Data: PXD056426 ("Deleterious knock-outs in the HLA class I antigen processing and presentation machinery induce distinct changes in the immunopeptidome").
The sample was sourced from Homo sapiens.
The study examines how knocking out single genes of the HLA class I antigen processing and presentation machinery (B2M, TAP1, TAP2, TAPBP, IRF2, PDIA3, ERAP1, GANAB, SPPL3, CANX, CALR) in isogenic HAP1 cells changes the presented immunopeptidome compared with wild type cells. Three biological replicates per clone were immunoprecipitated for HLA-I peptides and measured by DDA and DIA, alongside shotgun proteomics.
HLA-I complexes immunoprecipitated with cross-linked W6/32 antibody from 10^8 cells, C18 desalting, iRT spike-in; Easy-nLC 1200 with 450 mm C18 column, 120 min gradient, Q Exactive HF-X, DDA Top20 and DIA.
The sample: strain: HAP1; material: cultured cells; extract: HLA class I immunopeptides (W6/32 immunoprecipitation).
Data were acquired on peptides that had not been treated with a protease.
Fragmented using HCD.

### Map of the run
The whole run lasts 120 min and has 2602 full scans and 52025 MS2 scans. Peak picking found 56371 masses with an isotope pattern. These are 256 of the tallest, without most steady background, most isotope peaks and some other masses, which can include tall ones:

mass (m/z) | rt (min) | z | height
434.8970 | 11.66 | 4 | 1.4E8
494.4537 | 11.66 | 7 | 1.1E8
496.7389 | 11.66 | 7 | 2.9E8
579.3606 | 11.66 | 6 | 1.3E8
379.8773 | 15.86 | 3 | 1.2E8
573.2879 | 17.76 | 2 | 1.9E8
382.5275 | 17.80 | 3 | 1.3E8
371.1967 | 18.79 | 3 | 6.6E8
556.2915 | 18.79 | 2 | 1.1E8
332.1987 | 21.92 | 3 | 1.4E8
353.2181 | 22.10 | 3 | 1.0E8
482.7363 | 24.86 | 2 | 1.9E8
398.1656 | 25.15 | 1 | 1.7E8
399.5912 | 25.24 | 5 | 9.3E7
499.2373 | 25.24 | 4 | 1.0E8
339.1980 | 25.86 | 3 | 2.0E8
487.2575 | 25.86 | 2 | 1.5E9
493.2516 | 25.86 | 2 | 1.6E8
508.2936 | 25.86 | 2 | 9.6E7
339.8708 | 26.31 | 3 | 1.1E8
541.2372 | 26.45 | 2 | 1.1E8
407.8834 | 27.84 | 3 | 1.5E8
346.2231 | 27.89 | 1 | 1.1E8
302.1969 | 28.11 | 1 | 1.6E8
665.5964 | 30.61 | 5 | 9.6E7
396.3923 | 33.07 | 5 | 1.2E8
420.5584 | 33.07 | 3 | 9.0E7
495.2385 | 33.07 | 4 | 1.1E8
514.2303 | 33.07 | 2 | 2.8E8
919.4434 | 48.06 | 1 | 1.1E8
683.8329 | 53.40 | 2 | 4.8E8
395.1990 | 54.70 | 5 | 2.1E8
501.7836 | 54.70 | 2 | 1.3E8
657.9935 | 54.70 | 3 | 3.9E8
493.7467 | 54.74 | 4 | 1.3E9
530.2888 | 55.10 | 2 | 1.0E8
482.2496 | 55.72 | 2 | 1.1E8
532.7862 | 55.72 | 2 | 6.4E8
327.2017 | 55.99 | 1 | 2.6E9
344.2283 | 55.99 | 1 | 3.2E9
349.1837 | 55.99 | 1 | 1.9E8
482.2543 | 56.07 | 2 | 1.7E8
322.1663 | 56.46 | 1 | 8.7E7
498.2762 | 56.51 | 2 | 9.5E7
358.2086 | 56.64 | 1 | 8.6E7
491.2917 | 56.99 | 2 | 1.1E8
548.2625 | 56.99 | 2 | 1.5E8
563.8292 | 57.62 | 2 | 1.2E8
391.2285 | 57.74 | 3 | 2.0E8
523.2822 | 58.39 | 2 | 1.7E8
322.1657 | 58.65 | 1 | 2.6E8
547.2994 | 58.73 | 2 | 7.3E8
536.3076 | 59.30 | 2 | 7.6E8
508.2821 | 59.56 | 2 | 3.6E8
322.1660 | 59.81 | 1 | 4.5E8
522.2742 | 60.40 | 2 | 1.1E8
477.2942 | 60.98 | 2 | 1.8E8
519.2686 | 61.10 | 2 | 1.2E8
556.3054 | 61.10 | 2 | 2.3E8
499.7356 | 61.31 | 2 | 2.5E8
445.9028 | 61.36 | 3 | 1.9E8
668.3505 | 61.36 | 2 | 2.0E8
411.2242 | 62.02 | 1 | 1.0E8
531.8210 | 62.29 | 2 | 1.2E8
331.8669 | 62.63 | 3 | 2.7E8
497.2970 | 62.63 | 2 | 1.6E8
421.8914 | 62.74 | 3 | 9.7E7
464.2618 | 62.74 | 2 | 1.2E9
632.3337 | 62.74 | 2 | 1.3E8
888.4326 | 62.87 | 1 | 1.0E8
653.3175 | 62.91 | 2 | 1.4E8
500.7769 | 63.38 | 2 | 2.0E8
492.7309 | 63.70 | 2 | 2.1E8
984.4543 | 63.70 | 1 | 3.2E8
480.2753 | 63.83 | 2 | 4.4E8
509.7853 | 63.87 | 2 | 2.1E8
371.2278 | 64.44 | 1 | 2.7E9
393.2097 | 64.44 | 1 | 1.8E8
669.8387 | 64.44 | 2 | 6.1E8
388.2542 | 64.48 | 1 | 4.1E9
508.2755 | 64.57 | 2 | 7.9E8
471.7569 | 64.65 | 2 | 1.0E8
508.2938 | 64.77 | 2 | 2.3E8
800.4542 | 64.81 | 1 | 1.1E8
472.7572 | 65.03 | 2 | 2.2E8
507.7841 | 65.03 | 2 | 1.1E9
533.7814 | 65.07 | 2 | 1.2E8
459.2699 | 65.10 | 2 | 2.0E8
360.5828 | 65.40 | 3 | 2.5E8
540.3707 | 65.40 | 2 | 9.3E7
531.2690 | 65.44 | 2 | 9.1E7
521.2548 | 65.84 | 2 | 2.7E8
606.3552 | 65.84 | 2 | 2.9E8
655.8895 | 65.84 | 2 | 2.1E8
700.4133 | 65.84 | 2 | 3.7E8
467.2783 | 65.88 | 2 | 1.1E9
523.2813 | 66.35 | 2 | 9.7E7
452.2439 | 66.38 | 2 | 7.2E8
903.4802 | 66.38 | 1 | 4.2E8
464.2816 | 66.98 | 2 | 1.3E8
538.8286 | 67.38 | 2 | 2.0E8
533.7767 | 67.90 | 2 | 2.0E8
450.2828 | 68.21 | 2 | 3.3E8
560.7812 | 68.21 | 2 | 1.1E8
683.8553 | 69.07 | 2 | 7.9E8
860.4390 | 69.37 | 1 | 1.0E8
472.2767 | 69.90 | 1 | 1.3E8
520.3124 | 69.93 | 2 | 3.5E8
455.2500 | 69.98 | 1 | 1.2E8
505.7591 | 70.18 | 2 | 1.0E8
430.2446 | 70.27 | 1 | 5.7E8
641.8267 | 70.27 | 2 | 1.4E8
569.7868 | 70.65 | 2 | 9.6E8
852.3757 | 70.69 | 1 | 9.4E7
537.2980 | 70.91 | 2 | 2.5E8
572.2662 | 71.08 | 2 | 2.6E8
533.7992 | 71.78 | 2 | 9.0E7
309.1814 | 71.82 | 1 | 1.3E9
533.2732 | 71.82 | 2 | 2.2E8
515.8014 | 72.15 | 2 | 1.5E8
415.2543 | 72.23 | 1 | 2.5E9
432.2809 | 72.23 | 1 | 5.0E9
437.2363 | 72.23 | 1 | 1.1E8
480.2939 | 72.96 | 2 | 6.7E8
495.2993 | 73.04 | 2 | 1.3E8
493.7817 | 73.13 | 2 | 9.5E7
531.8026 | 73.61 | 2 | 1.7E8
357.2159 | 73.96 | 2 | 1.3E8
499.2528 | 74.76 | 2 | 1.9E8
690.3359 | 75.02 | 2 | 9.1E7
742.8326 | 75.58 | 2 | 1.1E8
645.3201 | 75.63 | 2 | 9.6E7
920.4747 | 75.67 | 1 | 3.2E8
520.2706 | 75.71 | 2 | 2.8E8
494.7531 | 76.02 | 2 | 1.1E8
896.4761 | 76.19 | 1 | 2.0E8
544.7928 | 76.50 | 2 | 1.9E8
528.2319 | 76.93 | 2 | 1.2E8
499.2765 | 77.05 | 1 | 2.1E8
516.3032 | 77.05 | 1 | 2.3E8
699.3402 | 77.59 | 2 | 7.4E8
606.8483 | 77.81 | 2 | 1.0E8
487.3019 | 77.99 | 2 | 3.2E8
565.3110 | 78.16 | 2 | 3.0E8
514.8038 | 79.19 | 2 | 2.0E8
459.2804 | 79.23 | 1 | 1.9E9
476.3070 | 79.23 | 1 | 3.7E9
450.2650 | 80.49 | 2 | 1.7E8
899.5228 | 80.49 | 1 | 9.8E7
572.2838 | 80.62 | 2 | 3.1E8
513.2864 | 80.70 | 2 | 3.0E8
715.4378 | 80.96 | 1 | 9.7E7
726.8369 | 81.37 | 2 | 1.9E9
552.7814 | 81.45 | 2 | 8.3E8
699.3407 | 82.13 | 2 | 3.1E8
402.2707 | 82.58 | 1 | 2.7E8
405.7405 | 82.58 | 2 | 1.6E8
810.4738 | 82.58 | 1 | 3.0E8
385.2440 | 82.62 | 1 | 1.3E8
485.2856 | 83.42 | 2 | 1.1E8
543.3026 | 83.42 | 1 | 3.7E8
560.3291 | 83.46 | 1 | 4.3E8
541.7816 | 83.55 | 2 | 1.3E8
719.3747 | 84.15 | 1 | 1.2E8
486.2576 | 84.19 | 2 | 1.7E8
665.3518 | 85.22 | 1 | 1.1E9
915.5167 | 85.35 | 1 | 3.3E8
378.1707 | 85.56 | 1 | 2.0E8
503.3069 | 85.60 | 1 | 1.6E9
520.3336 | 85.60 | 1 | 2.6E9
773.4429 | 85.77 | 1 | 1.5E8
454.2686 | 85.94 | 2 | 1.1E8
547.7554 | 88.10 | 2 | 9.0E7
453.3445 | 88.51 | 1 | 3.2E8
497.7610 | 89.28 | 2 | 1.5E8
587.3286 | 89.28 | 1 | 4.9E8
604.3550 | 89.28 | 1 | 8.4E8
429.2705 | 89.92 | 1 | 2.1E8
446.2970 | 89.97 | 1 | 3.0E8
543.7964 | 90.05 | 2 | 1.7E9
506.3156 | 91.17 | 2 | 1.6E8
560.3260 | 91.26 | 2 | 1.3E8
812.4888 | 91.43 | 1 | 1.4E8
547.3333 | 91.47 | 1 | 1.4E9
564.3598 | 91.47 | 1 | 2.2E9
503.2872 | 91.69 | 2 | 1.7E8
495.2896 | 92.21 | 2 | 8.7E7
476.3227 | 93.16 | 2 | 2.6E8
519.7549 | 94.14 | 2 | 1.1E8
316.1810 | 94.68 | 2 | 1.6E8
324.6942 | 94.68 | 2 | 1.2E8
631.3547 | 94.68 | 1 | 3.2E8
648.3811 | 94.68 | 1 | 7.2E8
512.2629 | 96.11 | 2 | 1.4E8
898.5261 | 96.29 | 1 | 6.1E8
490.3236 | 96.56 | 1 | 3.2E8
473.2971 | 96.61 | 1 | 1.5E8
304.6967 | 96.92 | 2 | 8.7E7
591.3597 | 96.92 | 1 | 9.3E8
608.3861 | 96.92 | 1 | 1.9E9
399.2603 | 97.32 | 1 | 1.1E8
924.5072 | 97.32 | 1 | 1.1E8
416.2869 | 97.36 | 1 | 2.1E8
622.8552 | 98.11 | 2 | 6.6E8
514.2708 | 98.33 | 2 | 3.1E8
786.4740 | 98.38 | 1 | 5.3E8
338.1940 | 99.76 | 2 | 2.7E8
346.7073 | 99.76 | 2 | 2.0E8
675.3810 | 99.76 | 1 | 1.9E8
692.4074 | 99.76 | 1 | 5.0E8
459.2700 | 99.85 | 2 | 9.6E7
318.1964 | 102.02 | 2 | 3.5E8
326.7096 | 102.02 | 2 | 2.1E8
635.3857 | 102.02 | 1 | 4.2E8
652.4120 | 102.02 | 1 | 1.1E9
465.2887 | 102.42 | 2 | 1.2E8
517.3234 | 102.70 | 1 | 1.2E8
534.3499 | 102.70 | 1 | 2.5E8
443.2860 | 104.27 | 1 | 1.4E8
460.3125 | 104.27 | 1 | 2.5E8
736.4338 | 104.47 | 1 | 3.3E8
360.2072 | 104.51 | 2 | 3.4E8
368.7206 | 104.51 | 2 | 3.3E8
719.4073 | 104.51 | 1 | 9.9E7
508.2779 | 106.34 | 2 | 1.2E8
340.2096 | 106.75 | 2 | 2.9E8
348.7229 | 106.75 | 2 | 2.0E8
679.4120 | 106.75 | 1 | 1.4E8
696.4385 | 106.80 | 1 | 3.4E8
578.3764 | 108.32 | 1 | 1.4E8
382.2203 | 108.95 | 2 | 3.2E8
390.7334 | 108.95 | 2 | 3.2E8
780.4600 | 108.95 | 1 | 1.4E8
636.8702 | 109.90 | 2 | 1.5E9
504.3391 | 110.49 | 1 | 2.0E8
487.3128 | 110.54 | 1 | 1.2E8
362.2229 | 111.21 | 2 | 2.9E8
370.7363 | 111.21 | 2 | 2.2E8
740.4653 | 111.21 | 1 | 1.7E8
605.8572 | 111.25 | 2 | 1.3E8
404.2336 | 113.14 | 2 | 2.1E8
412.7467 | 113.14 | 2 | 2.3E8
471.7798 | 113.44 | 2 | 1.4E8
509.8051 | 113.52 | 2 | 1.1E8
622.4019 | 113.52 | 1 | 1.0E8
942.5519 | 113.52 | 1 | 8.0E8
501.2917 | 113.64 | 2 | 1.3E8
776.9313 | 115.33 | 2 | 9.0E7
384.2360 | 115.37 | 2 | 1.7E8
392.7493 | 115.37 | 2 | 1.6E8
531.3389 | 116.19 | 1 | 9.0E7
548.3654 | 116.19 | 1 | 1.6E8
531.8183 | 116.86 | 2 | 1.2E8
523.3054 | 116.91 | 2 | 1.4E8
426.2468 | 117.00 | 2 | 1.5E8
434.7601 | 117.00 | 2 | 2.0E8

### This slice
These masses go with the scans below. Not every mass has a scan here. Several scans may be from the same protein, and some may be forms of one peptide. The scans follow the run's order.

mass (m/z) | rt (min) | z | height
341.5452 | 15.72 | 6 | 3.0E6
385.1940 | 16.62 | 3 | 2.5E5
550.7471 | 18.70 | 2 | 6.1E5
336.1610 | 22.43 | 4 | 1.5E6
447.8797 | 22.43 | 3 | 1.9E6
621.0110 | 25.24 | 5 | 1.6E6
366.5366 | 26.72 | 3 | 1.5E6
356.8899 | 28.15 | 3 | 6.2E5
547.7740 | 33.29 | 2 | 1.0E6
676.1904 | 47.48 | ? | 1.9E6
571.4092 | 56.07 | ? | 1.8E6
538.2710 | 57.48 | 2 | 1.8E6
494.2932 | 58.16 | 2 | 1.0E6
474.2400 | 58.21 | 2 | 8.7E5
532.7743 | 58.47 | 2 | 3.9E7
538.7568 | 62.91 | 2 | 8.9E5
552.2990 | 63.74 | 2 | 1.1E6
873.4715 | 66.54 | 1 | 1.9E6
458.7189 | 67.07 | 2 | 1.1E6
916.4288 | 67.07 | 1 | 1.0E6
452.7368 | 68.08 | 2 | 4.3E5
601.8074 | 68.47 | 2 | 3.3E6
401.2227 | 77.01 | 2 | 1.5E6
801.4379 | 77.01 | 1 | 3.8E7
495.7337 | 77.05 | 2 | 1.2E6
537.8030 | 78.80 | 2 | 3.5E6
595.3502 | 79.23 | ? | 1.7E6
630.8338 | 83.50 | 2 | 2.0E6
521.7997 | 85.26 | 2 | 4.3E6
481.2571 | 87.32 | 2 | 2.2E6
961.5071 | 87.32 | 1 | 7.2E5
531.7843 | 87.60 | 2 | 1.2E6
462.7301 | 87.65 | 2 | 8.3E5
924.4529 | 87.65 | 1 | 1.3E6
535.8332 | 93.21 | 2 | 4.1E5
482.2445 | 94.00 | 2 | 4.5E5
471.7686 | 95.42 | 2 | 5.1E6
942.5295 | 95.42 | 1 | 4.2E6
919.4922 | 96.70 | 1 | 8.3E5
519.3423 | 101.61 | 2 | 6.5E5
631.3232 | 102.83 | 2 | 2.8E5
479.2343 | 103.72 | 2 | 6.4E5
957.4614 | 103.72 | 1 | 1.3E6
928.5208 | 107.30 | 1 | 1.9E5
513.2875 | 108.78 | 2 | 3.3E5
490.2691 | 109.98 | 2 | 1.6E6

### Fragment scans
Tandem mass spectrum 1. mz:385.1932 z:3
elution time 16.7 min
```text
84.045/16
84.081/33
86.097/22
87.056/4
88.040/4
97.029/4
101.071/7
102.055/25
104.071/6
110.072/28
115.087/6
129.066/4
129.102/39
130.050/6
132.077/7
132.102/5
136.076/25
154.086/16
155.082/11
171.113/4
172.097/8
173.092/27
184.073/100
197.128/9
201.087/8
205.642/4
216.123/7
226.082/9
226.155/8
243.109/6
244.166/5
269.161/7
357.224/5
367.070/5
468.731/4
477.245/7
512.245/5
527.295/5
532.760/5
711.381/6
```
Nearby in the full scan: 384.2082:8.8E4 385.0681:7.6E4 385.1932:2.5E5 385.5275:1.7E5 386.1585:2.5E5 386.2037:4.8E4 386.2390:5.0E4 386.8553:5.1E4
ID: AENQAKNEHL
Match confidence: almost certain, 99%
Could also be: none found
Source protein: DNA repair protein XRCC4 (XRCC4, Q13426)
Interpreted peaks: 84.045 (imm. E-H2O), 84.081 (imm. K-NH3), 86.097 (imm. L/I), 87.056 (imm. N), 101.071 (imm. Q), 102.055 (imm. E), 110.072 (imm. H), 132.102 (y1), 173.092 (a2), 201.087 (b2), 269.161 (y2), 468.731 (y8-NH3++), 477.245 (y8++), 512.245 (y4), 532.760 (y9-H2O++), 711.381 (y6)

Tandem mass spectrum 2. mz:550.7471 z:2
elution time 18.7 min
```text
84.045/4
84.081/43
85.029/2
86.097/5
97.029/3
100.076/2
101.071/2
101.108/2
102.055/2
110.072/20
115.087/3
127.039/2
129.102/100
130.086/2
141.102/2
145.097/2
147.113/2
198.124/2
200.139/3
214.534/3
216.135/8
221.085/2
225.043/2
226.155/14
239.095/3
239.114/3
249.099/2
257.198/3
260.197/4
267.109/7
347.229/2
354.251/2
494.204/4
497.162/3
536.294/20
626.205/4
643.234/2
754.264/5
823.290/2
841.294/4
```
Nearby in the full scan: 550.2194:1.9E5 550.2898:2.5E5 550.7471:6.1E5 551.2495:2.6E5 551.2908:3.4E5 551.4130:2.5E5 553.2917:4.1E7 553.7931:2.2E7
ID: HEDDEQSKL
Match confidence: almost certain, 99%
Could also be: none found
Source protein: Dedicator of cytokinesis protein 9 (DOCK9, Q9BZ29)
Interpreted peaks: 84.045 (imm. E-H2O), 84.081 (imm. K-NH3), 86.097 (imm. L/I), 101.071 (imm. Q), 101.108 (imm. K), 102.055 (imm. E), 110.072 (imm. H), 239.114 (a2), 249.099 (b2-H2O), 260.197 (y2), 267.109 (b2), 347.229 (y3), 497.162 (b4), 626.205 (b5), 754.264 (b6), 823.290 (b7-H2O), 841.294 (b7)

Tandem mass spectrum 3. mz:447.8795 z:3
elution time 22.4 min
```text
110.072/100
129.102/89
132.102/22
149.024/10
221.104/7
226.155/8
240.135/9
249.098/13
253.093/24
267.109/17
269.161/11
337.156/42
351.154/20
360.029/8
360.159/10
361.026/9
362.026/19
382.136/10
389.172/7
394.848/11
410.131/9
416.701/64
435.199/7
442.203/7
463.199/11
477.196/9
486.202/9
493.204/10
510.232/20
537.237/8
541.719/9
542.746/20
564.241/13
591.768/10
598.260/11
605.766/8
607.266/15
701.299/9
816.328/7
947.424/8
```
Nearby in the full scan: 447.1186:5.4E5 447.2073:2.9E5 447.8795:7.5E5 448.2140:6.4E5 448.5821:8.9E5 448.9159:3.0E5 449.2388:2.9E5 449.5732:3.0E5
ID: KEHDYRDEHL
Match confidence: almost certain, 99%
Could also be: none found
Source protein: Cytoplasmic dynein 1 light intermediate chain 2 (DYNC1LI2, O43237)
Interpreted peaks: 110.072 (imm. H), 132.102 (y1), 240.135 (b2-H2O), 249.098 (int. EH-H2O), 253.093 (int. HD), 267.109 (int. EH), 269.161 (y2), 382.136 (int. EHD), 416.701 (y6++), 435.199 (int. DYR), 442.203 (prec-NH3+++), 493.204 (b4-NH3), 510.232 (b4), 537.237 (b8++), 542.746 (y8++), 564.241 (int. YRDE), 598.260 (y9-H2O++), 605.766 (b9++), 607.266 (y9++), 947.424 (y7)

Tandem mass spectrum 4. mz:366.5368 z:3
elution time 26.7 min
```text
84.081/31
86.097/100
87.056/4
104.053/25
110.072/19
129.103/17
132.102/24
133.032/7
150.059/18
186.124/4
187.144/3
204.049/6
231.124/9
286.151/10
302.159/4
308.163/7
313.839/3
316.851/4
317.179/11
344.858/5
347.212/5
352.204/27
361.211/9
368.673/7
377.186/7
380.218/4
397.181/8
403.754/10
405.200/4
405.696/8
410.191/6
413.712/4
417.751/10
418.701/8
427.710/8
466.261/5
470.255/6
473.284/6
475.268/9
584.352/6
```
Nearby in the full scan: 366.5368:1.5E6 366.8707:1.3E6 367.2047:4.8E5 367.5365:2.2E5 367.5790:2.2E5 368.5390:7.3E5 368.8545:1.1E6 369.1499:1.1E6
ID: REIGKHINM
Match confidence: almost certain, 99%
Could also be: none found
Source protein: U5 small nuclear ribonucleoprotein 200 kDa helicase (SNRNP200, O75643)
Interpreted peaks: 84.081 (imm. K-NH3), 86.097 (imm. L/I), 87.056 (imm. N), 104.053 (imm. M), 110.072 (imm. H), 150.059 (y1), 186.124 (int. GK), 286.151 (b2), 352.204 (b6-H2O++), 361.211 (b6++), 377.186 (y3), 417.751 (b7++), 466.261 (b8-NH3++), 584.352 (b5)

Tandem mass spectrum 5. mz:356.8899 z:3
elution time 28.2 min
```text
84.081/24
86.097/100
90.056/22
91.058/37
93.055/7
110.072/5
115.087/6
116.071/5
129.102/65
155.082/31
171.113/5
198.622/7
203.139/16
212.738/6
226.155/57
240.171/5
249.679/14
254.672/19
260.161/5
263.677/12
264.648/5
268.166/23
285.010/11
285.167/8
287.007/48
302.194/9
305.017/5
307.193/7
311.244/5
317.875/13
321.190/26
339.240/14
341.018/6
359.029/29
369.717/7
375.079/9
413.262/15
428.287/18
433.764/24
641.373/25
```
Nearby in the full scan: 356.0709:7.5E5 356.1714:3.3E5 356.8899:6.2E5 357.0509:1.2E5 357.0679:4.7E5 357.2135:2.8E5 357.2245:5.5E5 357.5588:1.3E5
ID: RQKLDPKIA
Match confidence: almost certain, 99%
Could also be: none found
Source protein: Triosephosphate isomerase (TPI1, P60174)
Interpreted peaks: 84.081 (imm. K-NH3), 86.097 (imm. L/I), 90.056 (y1), 198.622 (b3-NH3++), 203.139 (y2), 254.672 (b4-H2O++), 263.677 (b4++), 285.167 (b2), 321.190 (b5++), 339.240 (int. PKI), 369.717 (b6++), 413.262 (b3), 428.287 (y4), 433.764 (b7++), 641.373 (b5)

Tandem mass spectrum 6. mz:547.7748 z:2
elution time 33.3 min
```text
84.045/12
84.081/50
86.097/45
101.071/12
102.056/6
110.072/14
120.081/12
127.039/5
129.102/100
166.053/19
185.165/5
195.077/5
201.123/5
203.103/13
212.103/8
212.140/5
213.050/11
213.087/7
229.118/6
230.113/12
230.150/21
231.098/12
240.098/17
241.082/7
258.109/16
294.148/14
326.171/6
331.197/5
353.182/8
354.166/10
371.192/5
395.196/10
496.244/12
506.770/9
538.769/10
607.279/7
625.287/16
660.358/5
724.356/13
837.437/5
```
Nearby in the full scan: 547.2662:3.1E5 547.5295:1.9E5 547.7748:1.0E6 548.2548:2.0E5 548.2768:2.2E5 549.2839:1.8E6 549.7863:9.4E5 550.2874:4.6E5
ID: QEIVETTKM(ox)
Match confidence: almost certain, 99%
Could also be: none found
Source protein: Probable ATP-dependent RNA helicase DHX37 (DHX37, Q8IY37)
Interpreted peaks: 84.045 (imm. E-H2O), 84.081 (imm. K-NH3), 86.097 (imm. L/I), 101.071 (a1), 102.056 (imm. E), 166.053 (y1), 201.123 (int. VE-CO), 203.103 (int. TT), 213.087 (int. ET-H2O), 229.118 (int. VE), 230.113 (a2), 230.150 (y2-CH4SO), 231.098 (int. ET), 240.098 (b2-H2O), 241.082 (b2-NH3), 258.109 (b2), 294.148 (y2), 331.197 (y3-CH4SO), 353.182 (b3-H2O), 354.166 (b3-NH3), 371.192 (b3), 395.196 (y3), 496.244 (y4), 538.769 (prec-H2O++), 607.279 (y5-H2O), 625.287 (y5), 660.358 (y6-CH4SO), 724.356 (y6), 837.437 (y7)

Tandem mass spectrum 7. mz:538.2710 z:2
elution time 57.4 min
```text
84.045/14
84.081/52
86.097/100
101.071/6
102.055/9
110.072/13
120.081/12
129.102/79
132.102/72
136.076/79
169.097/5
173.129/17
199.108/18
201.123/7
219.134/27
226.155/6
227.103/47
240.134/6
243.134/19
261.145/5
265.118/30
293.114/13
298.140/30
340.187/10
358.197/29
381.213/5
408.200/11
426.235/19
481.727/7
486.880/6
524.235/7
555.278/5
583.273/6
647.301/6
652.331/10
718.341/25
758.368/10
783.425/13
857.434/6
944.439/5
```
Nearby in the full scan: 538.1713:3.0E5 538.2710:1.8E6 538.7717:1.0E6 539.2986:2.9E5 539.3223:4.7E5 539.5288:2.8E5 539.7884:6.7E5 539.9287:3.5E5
ID: YEKPEAPEL
Match confidence: almost certain, 99%
Could also be: none found
Source protein: Bifunctional 3'-phosphoadenosine 5'-phosphosulfate synthase 1 (PAPSS1, O43252)
Interpreted peaks: 84.045 (imm. E-H2O), 84.081 (imm. K-NH3), 86.097 (imm. L/I), 102.055 (imm. E), 132.102 (y1), 136.076 (imm. Y), 169.097 (int. AP), 199.108 (int. PE-CO), 226.155 (int. KP), 227.103 (int. PE), 243.134 (y2-H2O), 261.145 (y2), 265.118 (a2), 293.114 (b2), 298.140 (int. PEA), 340.187 (y3-H2O), 358.197 (y3), 408.200 (b7++), 426.235 (int. KPEA), 524.235 (int. PEAPE), 647.301 (b5), 718.341 (b6), 783.425 (y7), 944.439 (b8)

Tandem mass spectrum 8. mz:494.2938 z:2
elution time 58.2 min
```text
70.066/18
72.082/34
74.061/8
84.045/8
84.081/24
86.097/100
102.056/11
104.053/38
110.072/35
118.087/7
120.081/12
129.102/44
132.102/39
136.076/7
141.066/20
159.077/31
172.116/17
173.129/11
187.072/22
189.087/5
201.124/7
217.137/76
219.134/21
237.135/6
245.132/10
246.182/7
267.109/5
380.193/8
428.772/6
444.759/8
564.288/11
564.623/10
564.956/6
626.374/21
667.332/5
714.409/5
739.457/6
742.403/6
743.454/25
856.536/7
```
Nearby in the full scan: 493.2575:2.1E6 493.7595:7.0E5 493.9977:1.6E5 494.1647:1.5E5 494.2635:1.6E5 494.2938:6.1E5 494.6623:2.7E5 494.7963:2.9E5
ID: MLGGRNIKV
Match confidence: more likely than not, 65%
Could also be: none found
Source protein: Poly(U)-binding-splicing factor PUF60 (PUF60, Q9UHX1), if the peptide is right
Interpreted peaks: 72.082 (imm. V), 84.081 (imm. K-NH3), 86.097 (imm. L/I), 104.053 (imm. M), 118.087 (y1), 217.137 (a2), 245.132 (b2), 246.182 (y2), 428.772 (y8++), 714.409 (a7), 742.403 (b7), 743.454 (y7), 856.536 (y8)

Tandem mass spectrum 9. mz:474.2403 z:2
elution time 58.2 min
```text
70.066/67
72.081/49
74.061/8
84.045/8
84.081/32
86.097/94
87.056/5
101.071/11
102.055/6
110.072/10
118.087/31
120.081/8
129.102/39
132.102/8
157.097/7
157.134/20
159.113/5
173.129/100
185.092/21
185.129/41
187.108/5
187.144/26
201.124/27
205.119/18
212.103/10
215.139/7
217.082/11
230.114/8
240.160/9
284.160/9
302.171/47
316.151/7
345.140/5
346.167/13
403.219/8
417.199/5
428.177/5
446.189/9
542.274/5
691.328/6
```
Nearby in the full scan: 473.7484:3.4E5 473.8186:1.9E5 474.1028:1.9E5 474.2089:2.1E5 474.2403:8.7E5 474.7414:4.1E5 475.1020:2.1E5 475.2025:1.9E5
ID: SIDTQTPSV
Match confidence: almost certain, 99%
Could also be: none found
Source protein: Glucocorticoid-induced transcript 1 protein (GLCCI1, Q86VQ1)
Interpreted peaks: 70.066 (imm. P), 72.081 (imm. V), 74.061 (imm. T), 84.045 (imm. Q-NH3), 86.097 (imm. L/I), 101.071 (imm. Q), 118.087 (y1), 157.097 (int. PS-CO), 173.129 (a2), 185.092 (int. PS), 187.108 (y2-H2O), 201.124 (b2), 205.119 (y2), 212.103 (int. TQ-H2O), 217.082 (int. DT), 230.114 (int. TQ), 284.160 (y3-H2O), 302.171 (y3), 316.151 (b3), 345.140 (int. DTQ), 403.219 (y4), 417.199 (b4), 446.189 (int. DTQT)

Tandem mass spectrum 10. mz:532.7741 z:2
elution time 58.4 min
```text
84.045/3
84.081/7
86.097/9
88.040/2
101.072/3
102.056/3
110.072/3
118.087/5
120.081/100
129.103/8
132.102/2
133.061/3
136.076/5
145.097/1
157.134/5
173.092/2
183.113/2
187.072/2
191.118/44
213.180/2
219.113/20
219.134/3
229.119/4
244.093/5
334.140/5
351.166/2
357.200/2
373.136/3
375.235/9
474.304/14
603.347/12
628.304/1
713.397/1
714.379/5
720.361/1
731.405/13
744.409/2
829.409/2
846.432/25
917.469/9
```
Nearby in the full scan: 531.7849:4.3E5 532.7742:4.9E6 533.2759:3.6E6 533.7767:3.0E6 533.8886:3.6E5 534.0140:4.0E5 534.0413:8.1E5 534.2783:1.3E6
ID: FADQEVRSL
Match confidence: almost certain, 99%
Could also be: none found
Source protein: Phosphatidylinositol 4-phosphate 3-kinase C2 domain-containing subunit alpha (PIK3C2A, O00443)
Interpreted peaks: 84.045 (imm. E-H2O), 86.097 (imm. L/I), 88.040 (imm. D), 101.072 (imm. Q), 102.056 (imm. E), 120.081 (imm. F), 132.102 (y1), 187.072 (int. AD), 191.118 (a2), 219.113 (b2), 219.134 (y2), 229.119 (int. EV), 244.093 (int. DQ), 334.140 (b3), 357.200 (y6-H2O++), 373.136 (int. DQE), 375.235 (y3), 474.304 (y4), 603.347 (y5), 713.397 (y6-H2O), 714.379 (y6-NH3), 731.405 (y6), 829.409 (y7-NH3), 846.432 (y7), 917.469 (y8)

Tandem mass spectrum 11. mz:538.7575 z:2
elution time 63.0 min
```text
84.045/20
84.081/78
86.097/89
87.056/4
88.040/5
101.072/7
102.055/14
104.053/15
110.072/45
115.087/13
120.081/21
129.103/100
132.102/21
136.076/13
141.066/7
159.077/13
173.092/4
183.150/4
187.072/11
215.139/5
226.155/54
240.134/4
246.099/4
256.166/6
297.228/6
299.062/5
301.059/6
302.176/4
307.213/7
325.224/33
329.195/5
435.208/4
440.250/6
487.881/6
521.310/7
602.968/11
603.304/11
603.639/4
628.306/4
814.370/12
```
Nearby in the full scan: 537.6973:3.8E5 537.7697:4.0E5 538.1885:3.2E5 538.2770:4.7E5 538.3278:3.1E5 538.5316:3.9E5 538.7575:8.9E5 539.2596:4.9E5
ID: GEDLRQDML
Match confidence: highly likely, 85%
Could also be: none found
Source protein: Phosphatidylinositol 4-phosphate 3-kinase C2 domain-containing subunit alpha (PIK3C2A, O00443)
Interpreted peaks: 84.045 (imm. E-H2O), 86.097 (imm. L/I), 88.040 (imm. D), 101.072 (imm. Q), 102.055 (imm. E), 104.053 (imm. M), 132.102 (y1), 159.077 (a2), 187.072 (b2), 814.370 (b7)

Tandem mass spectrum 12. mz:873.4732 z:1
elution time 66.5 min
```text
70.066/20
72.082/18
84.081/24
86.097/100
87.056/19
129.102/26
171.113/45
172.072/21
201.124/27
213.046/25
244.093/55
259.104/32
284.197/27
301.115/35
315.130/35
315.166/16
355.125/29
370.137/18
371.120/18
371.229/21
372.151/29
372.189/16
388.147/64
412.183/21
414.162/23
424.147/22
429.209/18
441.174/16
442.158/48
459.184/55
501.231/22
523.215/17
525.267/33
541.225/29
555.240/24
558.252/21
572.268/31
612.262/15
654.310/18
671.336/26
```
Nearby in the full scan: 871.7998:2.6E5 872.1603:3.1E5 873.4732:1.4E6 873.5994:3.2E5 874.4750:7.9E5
ID: VAISGNEAL
Match confidence: about even, 60%
Could also be: SGNELGALL (about even, 40%)
Source protein: Zinc finger homeobox protein 4 (ZFHX4, Q86UP3), if the peptide is right
Interpreted peaks for the leading candidate: 72.082 (imm. V), 86.097 (imm. L/I), 87.056 (imm. N), 171.113 (b2), 259.104 (int. SGN), 284.197 (b3), 301.115 (int. GNE), 315.130 (int. NEA), 371.229 (b4), 372.151 (int. GNEA), 372.189 (int. ISGN), 388.147 (int. SGNE), 525.267 (b6-NH3), 572.268 (y6-H2O), 654.310 (b7-NH3), 671.336 (b7)

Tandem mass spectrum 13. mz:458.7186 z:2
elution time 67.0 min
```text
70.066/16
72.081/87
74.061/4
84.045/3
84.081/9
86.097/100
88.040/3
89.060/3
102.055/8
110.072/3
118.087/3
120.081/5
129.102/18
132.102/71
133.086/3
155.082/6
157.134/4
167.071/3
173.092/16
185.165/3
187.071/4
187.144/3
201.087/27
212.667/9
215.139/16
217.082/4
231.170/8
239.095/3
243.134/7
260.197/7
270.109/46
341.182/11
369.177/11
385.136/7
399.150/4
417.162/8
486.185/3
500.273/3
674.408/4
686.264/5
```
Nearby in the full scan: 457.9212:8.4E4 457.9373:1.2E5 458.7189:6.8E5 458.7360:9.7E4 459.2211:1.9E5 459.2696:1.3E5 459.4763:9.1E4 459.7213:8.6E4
ID: AETDPGDVL
Match confidence: highly likely, 95%
Could also be: none found
Source protein: Rho guanine nucleotide exchange factor 12 (ARHGEF12, Q9NZN5)
Interpreted peaks: 70.066 (imm. P), 72.081 (imm. V), 74.061 (imm. T), 84.045 (imm. E-H2O), 86.097 (imm. L/I), 88.040 (imm. D), 102.055 (imm. E), 132.102 (y1), 155.082 (int. PG), 173.092 (a2), 201.087 (b2), 217.082 (int. TD), 231.170 (y2), 270.109 (int. DPG), 369.177 (int. PGDV), 385.136 (int. DPGD), 399.150 (b4-H2O), 417.162 (b4), 500.273 (y5), 686.264 (b7)

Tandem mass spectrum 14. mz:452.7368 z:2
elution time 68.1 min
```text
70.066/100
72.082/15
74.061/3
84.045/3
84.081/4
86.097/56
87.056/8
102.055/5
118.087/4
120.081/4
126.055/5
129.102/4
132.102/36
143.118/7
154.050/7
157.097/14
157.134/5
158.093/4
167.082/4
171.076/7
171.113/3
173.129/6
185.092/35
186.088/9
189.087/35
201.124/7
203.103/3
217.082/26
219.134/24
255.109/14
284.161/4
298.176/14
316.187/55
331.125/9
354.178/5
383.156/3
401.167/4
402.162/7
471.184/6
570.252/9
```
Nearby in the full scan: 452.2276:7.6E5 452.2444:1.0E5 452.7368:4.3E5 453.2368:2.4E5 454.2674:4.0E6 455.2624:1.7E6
ID: SETTVAPSL
Match confidence: highly likely, 95%
Could also be: none found
Source protein: Rotatin (RTTN, Q86VV8)
Interpreted peaks: 70.066 (imm. P), 72.082 (imm. V), 74.061 (imm. T), 84.045 (imm. E-H2O), 86.097 (imm. L/I), 102.055 (imm. E), 132.102 (y1), 143.118 (int. VA-CO), 157.097 (int. PS-CO), 167.082 (int. PS-H2O), 171.113 (int. VA), 185.092 (int. PS), 189.087 (a2), 201.124 (y2-H2O), 203.103 (int. TT), 217.082 (b2), 219.134 (y2), 298.176 (y3-H2O), 316.187 (y3), 401.167 (b4-H2O)

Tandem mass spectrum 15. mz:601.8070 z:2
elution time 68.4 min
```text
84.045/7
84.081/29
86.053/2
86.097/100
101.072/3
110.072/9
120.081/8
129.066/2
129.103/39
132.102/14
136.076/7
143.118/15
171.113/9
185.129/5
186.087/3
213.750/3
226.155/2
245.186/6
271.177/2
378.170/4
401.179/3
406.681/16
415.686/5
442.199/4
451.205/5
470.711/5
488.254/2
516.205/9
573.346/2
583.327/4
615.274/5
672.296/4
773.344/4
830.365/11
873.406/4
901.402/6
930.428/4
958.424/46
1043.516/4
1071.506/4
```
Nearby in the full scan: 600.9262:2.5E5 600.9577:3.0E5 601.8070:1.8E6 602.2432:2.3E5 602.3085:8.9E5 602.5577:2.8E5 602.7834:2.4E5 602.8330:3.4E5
ID: REDDVGTGAGLL
Match confidence: almost certain, 99%
Could also be: none found
Source protein: T-complex protein 1 subunit gamma (CCT3, P49368)
Interpreted peaks: 84.045 (imm. E-H2O), 86.097 (imm. L/I), 101.072 (int. GA-CO), 129.066 (int. GA), 132.102 (y1), 143.118 (int. GL-CO), 171.113 (int. GL), 186.087 (int. GAG), 245.186 (y2), 378.170 (b7-H2O++), 401.179 (b3), 406.681 (b8-H2O++), 415.686 (b8++), 442.199 (b9-H2O++), 451.205 (b9++), 470.711 (b10-H2O++), 516.205 (b4), 615.274 (b5), 672.296 (b6), 773.344 (b7), 830.365 (b8), 873.406 (a9), 901.402 (b9), 930.428 (a10), 958.424 (b10), 1043.516 (a11), 1071.506 (b11)

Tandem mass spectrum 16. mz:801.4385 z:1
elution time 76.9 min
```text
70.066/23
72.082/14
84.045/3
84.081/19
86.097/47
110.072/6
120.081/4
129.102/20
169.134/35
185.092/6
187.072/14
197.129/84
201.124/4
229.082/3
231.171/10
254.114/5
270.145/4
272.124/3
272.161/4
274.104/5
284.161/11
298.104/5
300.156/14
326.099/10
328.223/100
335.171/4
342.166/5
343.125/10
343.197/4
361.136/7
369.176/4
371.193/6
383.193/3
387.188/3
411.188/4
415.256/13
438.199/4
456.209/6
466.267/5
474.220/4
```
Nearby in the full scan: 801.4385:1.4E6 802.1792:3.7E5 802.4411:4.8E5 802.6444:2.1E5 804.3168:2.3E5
ID: GEISSPVI
Match confidence: highly likely, 85%
Could also be: EGSLSPVI (less likely, 5%)
Source protein: Nuclear pore complex protein Nup107 (NUP107, P57740)
Interpreted peaks for the leading candidate: 70.066 (imm. P), 72.082 (imm. V), 84.045 (imm. E-H2O), 86.097 (imm. L/I), 169.134 (int. PV-CO), 185.092 (int. SP), 187.072 (b2), 197.129 (int. PV), 201.124 (int. IS), 231.171 (y2), 254.114 (int. SSP-H2O), 272.124 (int. SSP), 272.161 (a3), 284.161 (int. SPV), 300.156 (b3), 328.223 (y3), 369.176 (b4-H2O), 371.193 (int. SSPV), 387.188 (b4), 415.256 (y4), 456.209 (b5-H2O), 474.220 (b5)

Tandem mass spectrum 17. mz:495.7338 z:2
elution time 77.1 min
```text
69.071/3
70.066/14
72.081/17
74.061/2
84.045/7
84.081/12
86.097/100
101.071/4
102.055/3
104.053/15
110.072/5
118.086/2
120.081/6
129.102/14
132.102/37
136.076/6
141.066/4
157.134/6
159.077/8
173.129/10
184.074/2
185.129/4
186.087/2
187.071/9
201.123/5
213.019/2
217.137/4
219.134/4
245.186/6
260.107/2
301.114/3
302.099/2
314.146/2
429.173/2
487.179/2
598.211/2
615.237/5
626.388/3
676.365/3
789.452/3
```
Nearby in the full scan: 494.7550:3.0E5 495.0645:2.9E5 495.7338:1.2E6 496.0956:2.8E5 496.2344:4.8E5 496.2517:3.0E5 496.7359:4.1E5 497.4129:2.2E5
ID: GEDGQQMIL
Match confidence: almost certain, 99%
Could also be: none found
Source protein: Rotatin (RTTN, Q86VV8)
Interpreted peaks: 84.045 (imm. E-H2O), 86.097 (imm. L/I), 101.071 (imm. Q), 102.055 (imm. E), 104.053 (imm. M), 132.102 (y1), 159.077 (a2), 186.087 (int. GQ), 187.071 (b2), 245.186 (y2), 260.107 (int. QM), 301.114 (int. DGQ), 302.099 (b3), 314.146 (int. GQQ), 429.173 (int. DGQQ), 487.179 (b5), 598.211 (b6-NH3), 615.237 (b6)

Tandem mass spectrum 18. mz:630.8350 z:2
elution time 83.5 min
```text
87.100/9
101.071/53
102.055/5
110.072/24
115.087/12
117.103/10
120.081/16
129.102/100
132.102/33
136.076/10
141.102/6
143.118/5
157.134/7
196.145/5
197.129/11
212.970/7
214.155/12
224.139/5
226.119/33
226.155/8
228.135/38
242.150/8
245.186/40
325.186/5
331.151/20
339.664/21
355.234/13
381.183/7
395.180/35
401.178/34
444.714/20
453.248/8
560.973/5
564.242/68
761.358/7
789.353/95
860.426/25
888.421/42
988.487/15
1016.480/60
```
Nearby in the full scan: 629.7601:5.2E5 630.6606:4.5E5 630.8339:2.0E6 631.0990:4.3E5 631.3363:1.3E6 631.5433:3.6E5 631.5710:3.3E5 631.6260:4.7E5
ID: REDYPQVQIL
Match confidence: almost certain, 99%
Could also be: none found
Source protein: N-acetylaspartylglutamate synthase A (RIMKLA, Q8IXN7)
Interpreted peaks: 101.071 (imm. Q), 102.055 (imm. E), 132.102 (y1), 136.076 (imm. Y), 214.155 (int. QI-CO), 226.119 (int. PQ), 228.135 (int. QV), 242.150 (int. QI), 245.186 (y2), 325.186 (int. PQV), 331.151 (b5++), 355.234 (y3-H2O), 395.180 (b6++), 401.178 (b3), 444.714 (b7++), 453.248 (int. PQVQ), 564.242 (b4), 761.358 (a6), 789.353 (b6), 860.426 (a7), 888.421 (b7), 988.487 (a8), 1016.480 (b8)

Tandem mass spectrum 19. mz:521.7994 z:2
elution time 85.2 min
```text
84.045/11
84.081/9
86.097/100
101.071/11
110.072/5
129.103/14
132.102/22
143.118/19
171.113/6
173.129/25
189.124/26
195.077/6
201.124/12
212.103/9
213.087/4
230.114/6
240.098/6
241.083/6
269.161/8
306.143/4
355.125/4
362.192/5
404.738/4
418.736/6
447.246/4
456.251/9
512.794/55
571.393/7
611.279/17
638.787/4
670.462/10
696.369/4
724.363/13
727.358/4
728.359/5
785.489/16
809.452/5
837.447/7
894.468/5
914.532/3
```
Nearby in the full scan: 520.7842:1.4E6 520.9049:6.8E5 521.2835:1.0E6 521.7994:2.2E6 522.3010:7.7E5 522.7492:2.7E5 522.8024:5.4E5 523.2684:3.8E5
ID: QEDVRLIGL
Match confidence: almost certain, 99%
Could also be: none found
Source protein: U5 small nuclear ribonucleoprotein 200 kDa helicase (SNRNP200, O75643)
Interpreted peaks: 84.045 (imm. E-H2O), 86.097 (imm. L/I), 101.071 (a1), 132.102 (y1), 171.113 (y2-H2O), 189.124 (y2), 230.114 (a2), 240.098 (b2-H2O), 241.083 (b2-NH3), 306.143 (b5-NH3++), 355.125 (b3-H2O), 362.192 (b6-H2O++), 418.736 (b7-H2O++), 447.246 (b8-H2O++), 456.251 (b8++), 512.794 (prec-H2O++), 571.393 (y5), 611.279 (b5-NH3), 670.462 (y6), 724.363 (b6-NH3), 785.489 (y7), 837.447 (b7-NH3), 894.468 (b8-NH3), 914.532 (y8)

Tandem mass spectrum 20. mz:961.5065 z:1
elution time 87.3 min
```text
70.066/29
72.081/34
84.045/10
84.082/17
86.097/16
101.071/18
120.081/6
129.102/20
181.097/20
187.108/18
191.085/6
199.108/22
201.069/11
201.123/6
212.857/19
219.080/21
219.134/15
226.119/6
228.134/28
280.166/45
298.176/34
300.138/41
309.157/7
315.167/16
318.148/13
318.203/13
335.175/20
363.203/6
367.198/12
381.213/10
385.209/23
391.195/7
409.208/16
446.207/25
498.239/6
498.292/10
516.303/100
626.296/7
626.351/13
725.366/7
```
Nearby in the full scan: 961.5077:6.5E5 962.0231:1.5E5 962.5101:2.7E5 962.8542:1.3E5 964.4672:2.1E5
ID: MSVQPTVSL
Match confidence: almost certain, 99%
Could also be: none found
Source protein: Nucleophosmin (NPM1, P06748)
Interpreted peaks: 70.066 (imm. P), 72.081 (imm. V), 84.045 (imm. Q-NH3), 86.097 (imm. L/I), 101.071 (imm. Q), 181.097 (int. PT-H2O), 187.108 (int. SV), 191.085 (a2), 199.108 (int. PT), 201.123 (y2-H2O), 219.080 (b2), 219.134 (y2), 226.119 (int. QP), 228.134 (int. VQ), 280.166 (int. PTV-H2O), 298.176 (int. PTV), 315.167 (int. SVQ), 318.148 (b3), 318.203 (y3), 385.209 (int. PTVS), 446.207 (b4), 498.292 (y5-H2O), 516.303 (y5), 626.296 (b6-H2O), 626.351 (y6-H2O), 725.366 (b7-H2O)

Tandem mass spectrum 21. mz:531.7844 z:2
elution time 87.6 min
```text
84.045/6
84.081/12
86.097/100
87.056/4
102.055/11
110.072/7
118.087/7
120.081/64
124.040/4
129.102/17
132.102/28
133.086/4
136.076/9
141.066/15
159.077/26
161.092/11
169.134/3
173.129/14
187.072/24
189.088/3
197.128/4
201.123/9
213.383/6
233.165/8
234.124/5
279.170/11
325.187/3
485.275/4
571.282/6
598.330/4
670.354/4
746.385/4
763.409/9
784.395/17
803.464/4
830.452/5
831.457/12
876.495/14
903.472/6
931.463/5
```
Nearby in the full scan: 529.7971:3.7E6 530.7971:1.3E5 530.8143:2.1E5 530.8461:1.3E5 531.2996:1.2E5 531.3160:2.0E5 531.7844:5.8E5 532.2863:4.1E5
ID: GELDRVNFL
Match confidence: almost certain, 99%
Could also be: none found
Source protein: Protein Daple (CCDC88C, Q9P219)
Interpreted peaks: 84.045 (imm. E-H2O), 86.097 (imm. L/I), 87.056 (imm. N), 102.055 (imm. E), 120.081 (imm. F), 132.102 (y1), 159.077 (a2), 187.072 (b2), 279.170 (y2), 571.282 (b5), 670.354 (b6), 746.385 (y6-NH3), 763.409 (y6), 784.395 (b7), 876.495 (y7), 903.472 (a8), 931.463 (b8)

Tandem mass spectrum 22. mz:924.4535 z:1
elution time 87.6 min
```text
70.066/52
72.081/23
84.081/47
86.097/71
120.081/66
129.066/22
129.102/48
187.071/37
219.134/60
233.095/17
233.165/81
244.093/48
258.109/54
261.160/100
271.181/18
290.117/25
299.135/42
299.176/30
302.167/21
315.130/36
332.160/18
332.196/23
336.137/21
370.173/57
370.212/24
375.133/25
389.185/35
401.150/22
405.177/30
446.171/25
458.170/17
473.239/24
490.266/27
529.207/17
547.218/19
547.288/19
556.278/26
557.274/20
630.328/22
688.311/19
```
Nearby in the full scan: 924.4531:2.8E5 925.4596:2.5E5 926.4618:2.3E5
ID: FLAGEGMTV
Match confidence: highly likely, 90%
Could also be: none found
Source protein: Modulator of apoptosis 1 (MOAP1, Q96BY2)
Interpreted peaks: 72.081 (imm. V), 86.097 (imm. L/I), 120.081 (imm. F), 219.134 (y2), 233.165 (a2), 244.093 (int. GEG), 258.109 (int. AGE), 261.160 (b2), 290.117 (int. GMT), 315.130 (int. AGEG), 332.196 (b3), 375.133 (int. GEGM), 389.185 (y4-H2O), 557.274 (b6-H2O), 688.311 (b7-H2O)

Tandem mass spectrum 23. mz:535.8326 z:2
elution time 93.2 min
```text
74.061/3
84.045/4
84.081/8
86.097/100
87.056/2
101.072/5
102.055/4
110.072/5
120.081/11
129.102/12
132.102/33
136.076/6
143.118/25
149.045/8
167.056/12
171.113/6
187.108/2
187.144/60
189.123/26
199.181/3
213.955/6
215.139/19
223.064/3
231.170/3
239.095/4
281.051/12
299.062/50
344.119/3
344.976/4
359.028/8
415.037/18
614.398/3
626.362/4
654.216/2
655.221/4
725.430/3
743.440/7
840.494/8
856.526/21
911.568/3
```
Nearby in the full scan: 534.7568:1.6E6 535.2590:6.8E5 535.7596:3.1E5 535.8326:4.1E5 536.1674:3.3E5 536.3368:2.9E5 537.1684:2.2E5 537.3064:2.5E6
ID: TLLERINVI
Match confidence: almost certain, 99%
Could also be: none found
Source protein: Erythroid differentiation-related factor 1 (EDRF1, Q3B7T1)
Interpreted peaks: 74.061 (a1), 84.045 (imm. E-H2O), 86.097 (imm. L/I), 87.056 (imm. N), 102.055 (imm. E), 132.102 (y1), 187.144 (a2), 215.139 (b2), 231.170 (y2), 614.398 (y5), 725.430 (y6-H2O), 743.440 (y6), 840.494 (b7), 856.526 (y7)

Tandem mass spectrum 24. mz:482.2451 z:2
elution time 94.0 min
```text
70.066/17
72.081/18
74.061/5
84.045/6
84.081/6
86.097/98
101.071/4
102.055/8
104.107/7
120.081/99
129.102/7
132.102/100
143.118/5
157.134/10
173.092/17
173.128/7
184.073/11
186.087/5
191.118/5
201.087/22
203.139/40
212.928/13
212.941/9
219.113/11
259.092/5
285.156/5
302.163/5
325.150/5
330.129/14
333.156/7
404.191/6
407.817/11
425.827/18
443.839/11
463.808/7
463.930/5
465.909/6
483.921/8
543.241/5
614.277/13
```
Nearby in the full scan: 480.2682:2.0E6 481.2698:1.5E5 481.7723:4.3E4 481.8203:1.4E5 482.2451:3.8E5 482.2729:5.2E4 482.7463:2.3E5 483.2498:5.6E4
ID: AEEVNAFAL
Match confidence: almost certain, 99%
Could also be: none found
Source protein: Centromere protein T (CENPT, Q96BT3)
Interpreted peaks: 72.081 (imm. V), 84.045 (imm. E-H2O), 86.097 (imm. L/I), 102.055 (imm. E), 120.081 (imm. F), 132.102 (y1), 173.092 (a2), 186.087 (int. NA), 191.118 (int. AF-CO), 201.087 (b2), 203.139 (y2), 219.113 (int. AF), 259.092 (int. EE), 285.156 (int. VNA), 330.129 (b3), 333.156 (int. NAF), 404.191 (int. NAFA), 543.241 (b5), 614.277 (b6)

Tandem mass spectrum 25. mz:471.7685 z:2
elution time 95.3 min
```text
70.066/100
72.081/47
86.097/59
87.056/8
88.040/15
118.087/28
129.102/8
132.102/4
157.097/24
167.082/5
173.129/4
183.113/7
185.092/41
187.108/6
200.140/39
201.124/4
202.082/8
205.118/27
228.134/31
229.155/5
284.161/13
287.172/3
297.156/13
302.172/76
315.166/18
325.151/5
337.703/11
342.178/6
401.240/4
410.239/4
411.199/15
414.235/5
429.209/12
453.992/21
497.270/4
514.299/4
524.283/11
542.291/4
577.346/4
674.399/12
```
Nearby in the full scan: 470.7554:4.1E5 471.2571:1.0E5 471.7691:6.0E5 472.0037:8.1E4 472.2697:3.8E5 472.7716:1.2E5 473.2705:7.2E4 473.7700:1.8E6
ID: NLNSIVPSV
Match confidence: almost certain, 99%
Could also be: none found
Source protein: Iron-responsive element-binding protein 2 (IREB2, P48200)
Interpreted peaks: 70.066 (imm. P), 72.081 (imm. V), 86.097 (imm. L/I), 87.056 (a1), 118.087 (y1), 157.097 (int. PS-CO), 167.082 (int. PS-H2O), 173.129 (int. SI-CO), 183.113 (int. SI-H2O), 185.092 (int. PS), 187.108 (y2-H2O), 200.140 (a2), 201.124 (int. SI), 202.082 (int. NS), 205.118 (y2), 228.134 (b2), 284.161 (y3-H2O), 297.156 (int. LNS-H2O), 302.172 (y3), 315.166 (int. LNS), 325.151 (b3-NH3), 342.178 (b3), 401.240 (y4), 411.199 (b4-H2O), 414.235 (int. NSIV), 429.209 (b4), 514.299 (a5), 524.283 (b5-H2O), 542.291 (b5)

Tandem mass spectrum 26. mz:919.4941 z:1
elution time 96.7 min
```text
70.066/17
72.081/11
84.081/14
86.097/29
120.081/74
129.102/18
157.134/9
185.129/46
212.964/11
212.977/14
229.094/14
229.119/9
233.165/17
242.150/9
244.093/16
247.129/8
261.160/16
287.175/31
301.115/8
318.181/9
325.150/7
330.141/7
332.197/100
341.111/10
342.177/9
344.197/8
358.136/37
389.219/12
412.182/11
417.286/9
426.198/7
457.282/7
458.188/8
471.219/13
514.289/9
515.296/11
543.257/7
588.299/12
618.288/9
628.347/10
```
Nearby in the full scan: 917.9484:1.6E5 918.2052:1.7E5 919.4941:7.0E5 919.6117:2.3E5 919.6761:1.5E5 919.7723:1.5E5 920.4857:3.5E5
ID: ALFLGGNEV
Match confidence: highly likely, 90%
Could also be: none found
Source protein: Erythroid differentiation-related factor 1 (EDRF1, Q3B7T1)
Interpreted peaks: 72.081 (imm. V), 86.097 (imm. L/I), 120.081 (imm. F), 157.134 (a2), 185.129 (b2), 229.094 (int. GGN), 229.119 (y2-H2O), 233.165 (int. LF-CO), 244.093 (int. NE), 247.129 (y2), 261.160 (int. LF), 301.115 (int. GNE), 318.181 (int. FLG), 332.197 (b3), 342.177 (int. LGGN), 358.136 (int. GGNE), 458.188 (y5-NH3), 588.299 (y6)

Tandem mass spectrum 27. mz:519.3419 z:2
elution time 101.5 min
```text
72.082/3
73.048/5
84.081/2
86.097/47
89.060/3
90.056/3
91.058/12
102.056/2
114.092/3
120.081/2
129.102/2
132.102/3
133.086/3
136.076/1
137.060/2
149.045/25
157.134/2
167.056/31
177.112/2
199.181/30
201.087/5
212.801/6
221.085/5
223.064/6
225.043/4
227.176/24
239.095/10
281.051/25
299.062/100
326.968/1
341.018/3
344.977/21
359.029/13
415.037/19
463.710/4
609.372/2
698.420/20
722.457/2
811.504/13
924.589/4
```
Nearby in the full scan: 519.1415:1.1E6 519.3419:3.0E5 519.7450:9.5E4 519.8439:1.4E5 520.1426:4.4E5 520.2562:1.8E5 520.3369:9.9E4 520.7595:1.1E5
ID: ILLPRIIEA
Match confidence: almost certain, 99%
Could also be: none found
Source protein: Solute carrier family 4 member 11 (SLC4A11, Q8NBS3)
Interpreted peaks: 86.097 (imm. L/I), 90.056 (y1), 102.056 (imm. E), 199.181 (a2), 201.087 (y2-H2O), 227.176 (b2), 609.372 (int. PRIIE), 698.420 (y6), 811.504 (y7), 924.589 (y8)

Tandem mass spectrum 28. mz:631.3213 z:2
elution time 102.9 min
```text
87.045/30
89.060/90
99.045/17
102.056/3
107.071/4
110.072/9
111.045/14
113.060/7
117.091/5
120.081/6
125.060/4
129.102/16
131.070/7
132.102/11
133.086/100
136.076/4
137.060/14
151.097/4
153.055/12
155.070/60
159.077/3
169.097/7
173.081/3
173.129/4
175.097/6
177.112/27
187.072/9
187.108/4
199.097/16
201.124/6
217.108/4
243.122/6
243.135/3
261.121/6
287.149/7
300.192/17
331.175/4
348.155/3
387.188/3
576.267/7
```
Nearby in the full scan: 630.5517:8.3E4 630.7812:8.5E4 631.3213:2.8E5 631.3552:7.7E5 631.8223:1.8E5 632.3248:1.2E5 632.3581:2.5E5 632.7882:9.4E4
ID: GELSPYISDPAL
Match confidence: highly likely, 90%
Could also be: none found
Source protein: Zinc finger homeobox protein 4 (ZFHX4, Q86UP3)
Interpreted peaks: 102.056 (imm. E), 132.102 (y1), 136.076 (imm. Y), 159.077 (a2), 187.072 (b2), 300.192 (y3), 387.188 (b4)

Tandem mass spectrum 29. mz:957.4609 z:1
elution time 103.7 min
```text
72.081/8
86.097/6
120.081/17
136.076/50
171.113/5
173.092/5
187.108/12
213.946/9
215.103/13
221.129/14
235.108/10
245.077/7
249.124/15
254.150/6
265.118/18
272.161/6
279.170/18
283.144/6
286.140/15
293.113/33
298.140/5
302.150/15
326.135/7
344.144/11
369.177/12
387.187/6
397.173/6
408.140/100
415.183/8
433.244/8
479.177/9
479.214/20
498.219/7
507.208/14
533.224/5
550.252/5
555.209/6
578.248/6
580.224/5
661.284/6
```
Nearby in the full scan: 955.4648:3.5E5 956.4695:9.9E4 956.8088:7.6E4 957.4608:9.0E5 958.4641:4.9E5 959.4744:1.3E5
ID: YEDVATFL
Match confidence: almost certain, 98%
Could also be: none found
Source protein: U5 small nuclear ribonucleoprotein 200 kDa helicase (SNRNP200, O75643)
Interpreted peaks: 72.081 (imm. V), 86.097 (imm. L/I), 120.081 (imm. F), 136.076 (imm. Y), 171.113 (int. VA), 173.092 (int. AT), 187.108 (int. DV-CO), 215.103 (int. DV), 221.129 (int. TF-CO), 245.077 (int. ED), 249.124 (int. TF), 254.150 (int. VAT-H2O), 265.118 (a2), 272.161 (int. VAT), 279.170 (y2), 286.140 (int. DVA), 293.113 (b2), 326.135 (int. EDV-H2O), 344.144 (int. EDV), 387.187 (int. DVAT), 408.140 (b3), 415.183 (int. EDVA), 433.244 (y4-H2O), 479.214 (a4), 507.208 (b4), 550.252 (a5), 578.248 (b5), 661.284 (b6-H2O)

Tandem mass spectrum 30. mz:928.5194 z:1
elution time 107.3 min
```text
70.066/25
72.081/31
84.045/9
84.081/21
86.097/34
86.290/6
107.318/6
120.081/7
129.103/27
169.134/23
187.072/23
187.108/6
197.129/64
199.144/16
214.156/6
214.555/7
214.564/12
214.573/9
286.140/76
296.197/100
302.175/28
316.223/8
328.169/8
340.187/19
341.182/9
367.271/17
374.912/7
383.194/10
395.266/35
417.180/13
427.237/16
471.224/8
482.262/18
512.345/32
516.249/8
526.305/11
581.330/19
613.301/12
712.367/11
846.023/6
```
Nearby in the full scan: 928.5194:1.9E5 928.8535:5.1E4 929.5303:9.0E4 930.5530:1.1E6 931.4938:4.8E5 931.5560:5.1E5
ID: GEVMPVVVV
Match confidence: almost certain, 98%
Could also be: none found
Source protein: U11/U12 small nuclear ribonucleoprotein 25 kDa protein (SNRNP25, Q9BV90)
Interpreted peaks: 70.066 (imm. P), 72.081 (imm. V), 84.045 (imm. E-H2O), 187.072 (b2), 199.144 (y2-H2O), 286.140 (b3), 296.197 (int. PVV), 316.223 (y3), 328.169 (int. VMP), 395.266 (int. PVVV), 417.180 (b4), 427.237 (int. VMPV), 512.345 (y5), 613.301 (b6), 712.367 (b7)

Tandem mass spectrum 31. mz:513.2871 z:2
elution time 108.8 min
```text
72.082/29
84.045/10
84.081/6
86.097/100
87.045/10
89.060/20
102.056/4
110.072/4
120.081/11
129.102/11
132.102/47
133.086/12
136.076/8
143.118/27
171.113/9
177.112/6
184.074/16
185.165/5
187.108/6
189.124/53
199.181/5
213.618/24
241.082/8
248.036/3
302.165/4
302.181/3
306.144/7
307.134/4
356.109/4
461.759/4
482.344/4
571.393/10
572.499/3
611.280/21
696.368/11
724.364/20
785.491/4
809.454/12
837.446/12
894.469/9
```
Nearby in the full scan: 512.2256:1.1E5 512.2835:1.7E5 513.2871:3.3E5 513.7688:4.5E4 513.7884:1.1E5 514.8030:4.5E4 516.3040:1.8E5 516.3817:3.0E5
Compared with scan 19, the neutral mass is about 17.02 Da lighter. The peaks in common include scan 19's y1, y2, y5 and y7.
ID: (pyro)-QEDVRLIGL
Match confidence: almost certain, 99%
Could also be: none found
Source protein: U5 small nuclear ribonucleoprotein 200 kDa helicase (SNRNP200, O75643)
Interpreted peaks: 72.082 (imm. V), 84.045 (a1), 86.097 (imm. L/I), 102.056 (imm. E), 132.102 (y1), 171.113 (y2-H2O), 189.124 (y2), 241.082 (b2), 306.144 (b5++), 356.109 (b3), 482.344 (int. VRLI), 571.393 (y5), 611.280 (b5), 696.368 (a6), 724.364 (b6), 785.491 (y7), 809.454 (a7), 837.446 (b7), 894.469 (b8)

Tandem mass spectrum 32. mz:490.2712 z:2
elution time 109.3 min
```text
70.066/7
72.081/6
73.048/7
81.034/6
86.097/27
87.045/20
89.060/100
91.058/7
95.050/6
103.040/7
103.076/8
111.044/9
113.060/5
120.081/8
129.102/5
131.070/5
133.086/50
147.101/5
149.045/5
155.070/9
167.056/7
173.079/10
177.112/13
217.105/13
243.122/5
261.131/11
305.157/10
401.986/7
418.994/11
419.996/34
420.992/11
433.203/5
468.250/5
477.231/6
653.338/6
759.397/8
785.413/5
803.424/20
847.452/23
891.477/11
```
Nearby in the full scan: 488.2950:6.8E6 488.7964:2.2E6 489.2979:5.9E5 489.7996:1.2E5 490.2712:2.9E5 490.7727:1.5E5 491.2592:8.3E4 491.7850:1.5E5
ID: not identified

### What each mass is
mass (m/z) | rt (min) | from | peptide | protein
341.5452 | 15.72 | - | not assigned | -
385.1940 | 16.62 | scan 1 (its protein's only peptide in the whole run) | AENQAKNEHL | XRCC4 (rests on one peptide)
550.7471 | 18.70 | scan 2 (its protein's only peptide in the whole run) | HEDDEQSKL | DOCK9 (rests on one peptide)
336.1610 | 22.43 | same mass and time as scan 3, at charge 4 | KEHDYRDEHL | DYNC1LI2
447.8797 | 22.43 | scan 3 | KEHDYRDEHL | DYNC1LI2
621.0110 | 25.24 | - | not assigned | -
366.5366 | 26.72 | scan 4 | REIGKHINM | SNRNP200
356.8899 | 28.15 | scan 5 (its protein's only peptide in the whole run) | RQKLDPKIA | TPI1 (rests on one peptide)
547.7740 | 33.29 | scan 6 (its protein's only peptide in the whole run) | QEIVETTKM(ox) | DHX37 (rests on one peptide)
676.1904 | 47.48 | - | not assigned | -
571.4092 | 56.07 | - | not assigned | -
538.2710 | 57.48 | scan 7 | YEKPEAPEL | PAPSS1
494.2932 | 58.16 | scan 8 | MLGGRNIKV (uncertain) | PUF60, if the peptide is right
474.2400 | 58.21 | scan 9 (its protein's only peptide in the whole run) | SIDTQTPSV | GLCCI1 (rests on one peptide)
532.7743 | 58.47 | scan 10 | FADQEVRSL | PIK3C2A
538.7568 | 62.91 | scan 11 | GEDLRQDML | PIK3C2A
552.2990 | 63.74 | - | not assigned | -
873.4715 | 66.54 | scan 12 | VAISGNEAL (uncertain) | ZFHX4, if the peptide is right
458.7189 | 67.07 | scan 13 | AETDPGDVL | ARHGEF12
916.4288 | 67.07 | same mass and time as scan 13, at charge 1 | AETDPGDVL | ARHGEF12
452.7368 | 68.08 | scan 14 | SETTVAPSL | RTTN
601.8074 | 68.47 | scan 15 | REDDVGTGAGLL | CCT3
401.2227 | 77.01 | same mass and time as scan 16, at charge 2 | GEISSPVI | NUP107
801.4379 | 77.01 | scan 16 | GEISSPVI | NUP107
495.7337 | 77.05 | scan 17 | GEDGQQMIL | RTTN
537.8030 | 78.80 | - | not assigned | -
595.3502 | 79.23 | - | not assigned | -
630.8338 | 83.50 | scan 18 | REDYPQVQIL | RIMKLA
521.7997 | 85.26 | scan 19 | QEDVRLIGL | SNRNP200
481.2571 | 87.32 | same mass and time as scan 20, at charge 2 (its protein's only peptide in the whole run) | MSVQPTVSL | NPM1 (rests on one peptide)
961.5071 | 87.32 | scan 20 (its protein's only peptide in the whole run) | MSVQPTVSL | NPM1 (rests on one peptide)
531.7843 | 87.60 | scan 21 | GELDRVNFL | CCDC88C
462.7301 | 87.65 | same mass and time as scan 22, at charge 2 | FLAGEGMTV | MOAP1
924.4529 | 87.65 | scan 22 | FLAGEGMTV | MOAP1
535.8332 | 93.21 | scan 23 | TLLERINVI | EDRF1
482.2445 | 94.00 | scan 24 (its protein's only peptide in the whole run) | AEEVNAFAL | CENPT (rests on one peptide)
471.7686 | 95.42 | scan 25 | NLNSIVPSV | IREB2
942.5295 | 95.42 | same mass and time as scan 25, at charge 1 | NLNSIVPSV | IREB2
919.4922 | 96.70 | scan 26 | ALFLGGNEV | EDRF1
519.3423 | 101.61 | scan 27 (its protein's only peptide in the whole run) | ILLPRIIEA | SLC4A11 (rests on one peptide)
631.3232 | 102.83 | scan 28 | GELSPYISDPAL | ZFHX4
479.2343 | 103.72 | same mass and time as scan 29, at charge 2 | YEDVATFL | SNRNP200
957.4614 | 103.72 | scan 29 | YEDVATFL | SNRNP200
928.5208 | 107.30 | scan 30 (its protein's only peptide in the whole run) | GEVMPVVVV | SNRNP25 (rests on one peptide)
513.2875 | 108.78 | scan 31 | (pyro)-QEDVRLIGL | SNRNP200
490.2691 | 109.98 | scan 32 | not assigned | -

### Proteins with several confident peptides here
- Scans 4, 19, 29 and 31: 3 peptides of U5 small nuclear ribonucleoprotein 200 kDa helicase (SNRNP200, O75643). These scans cover residues 519-527, 643-651 and 658-665 of its 2136 residues.
- Scans 10 and 11: 2 peptides of Phosphatidylinositol 4-phosphate 3-kinase C2 domain-containing subunit alpha (PIK3C2A, O00443). These scans cover residues 950-958 and 1140-1148 of its 1686 residues.
- Scans 14 and 17: 2 peptides of Rotatin (RTTN, Q86VV8). These scans cover residues 1548-1556 and 2088-2096 of its 2226 residues.
- Scans 23 and 26: 2 peptides of Erythroid differentiation-related factor 1 (EDRF1, Q3B7T1). These scans cover residues 39-47 and 1211-1219 of its 1238 residues.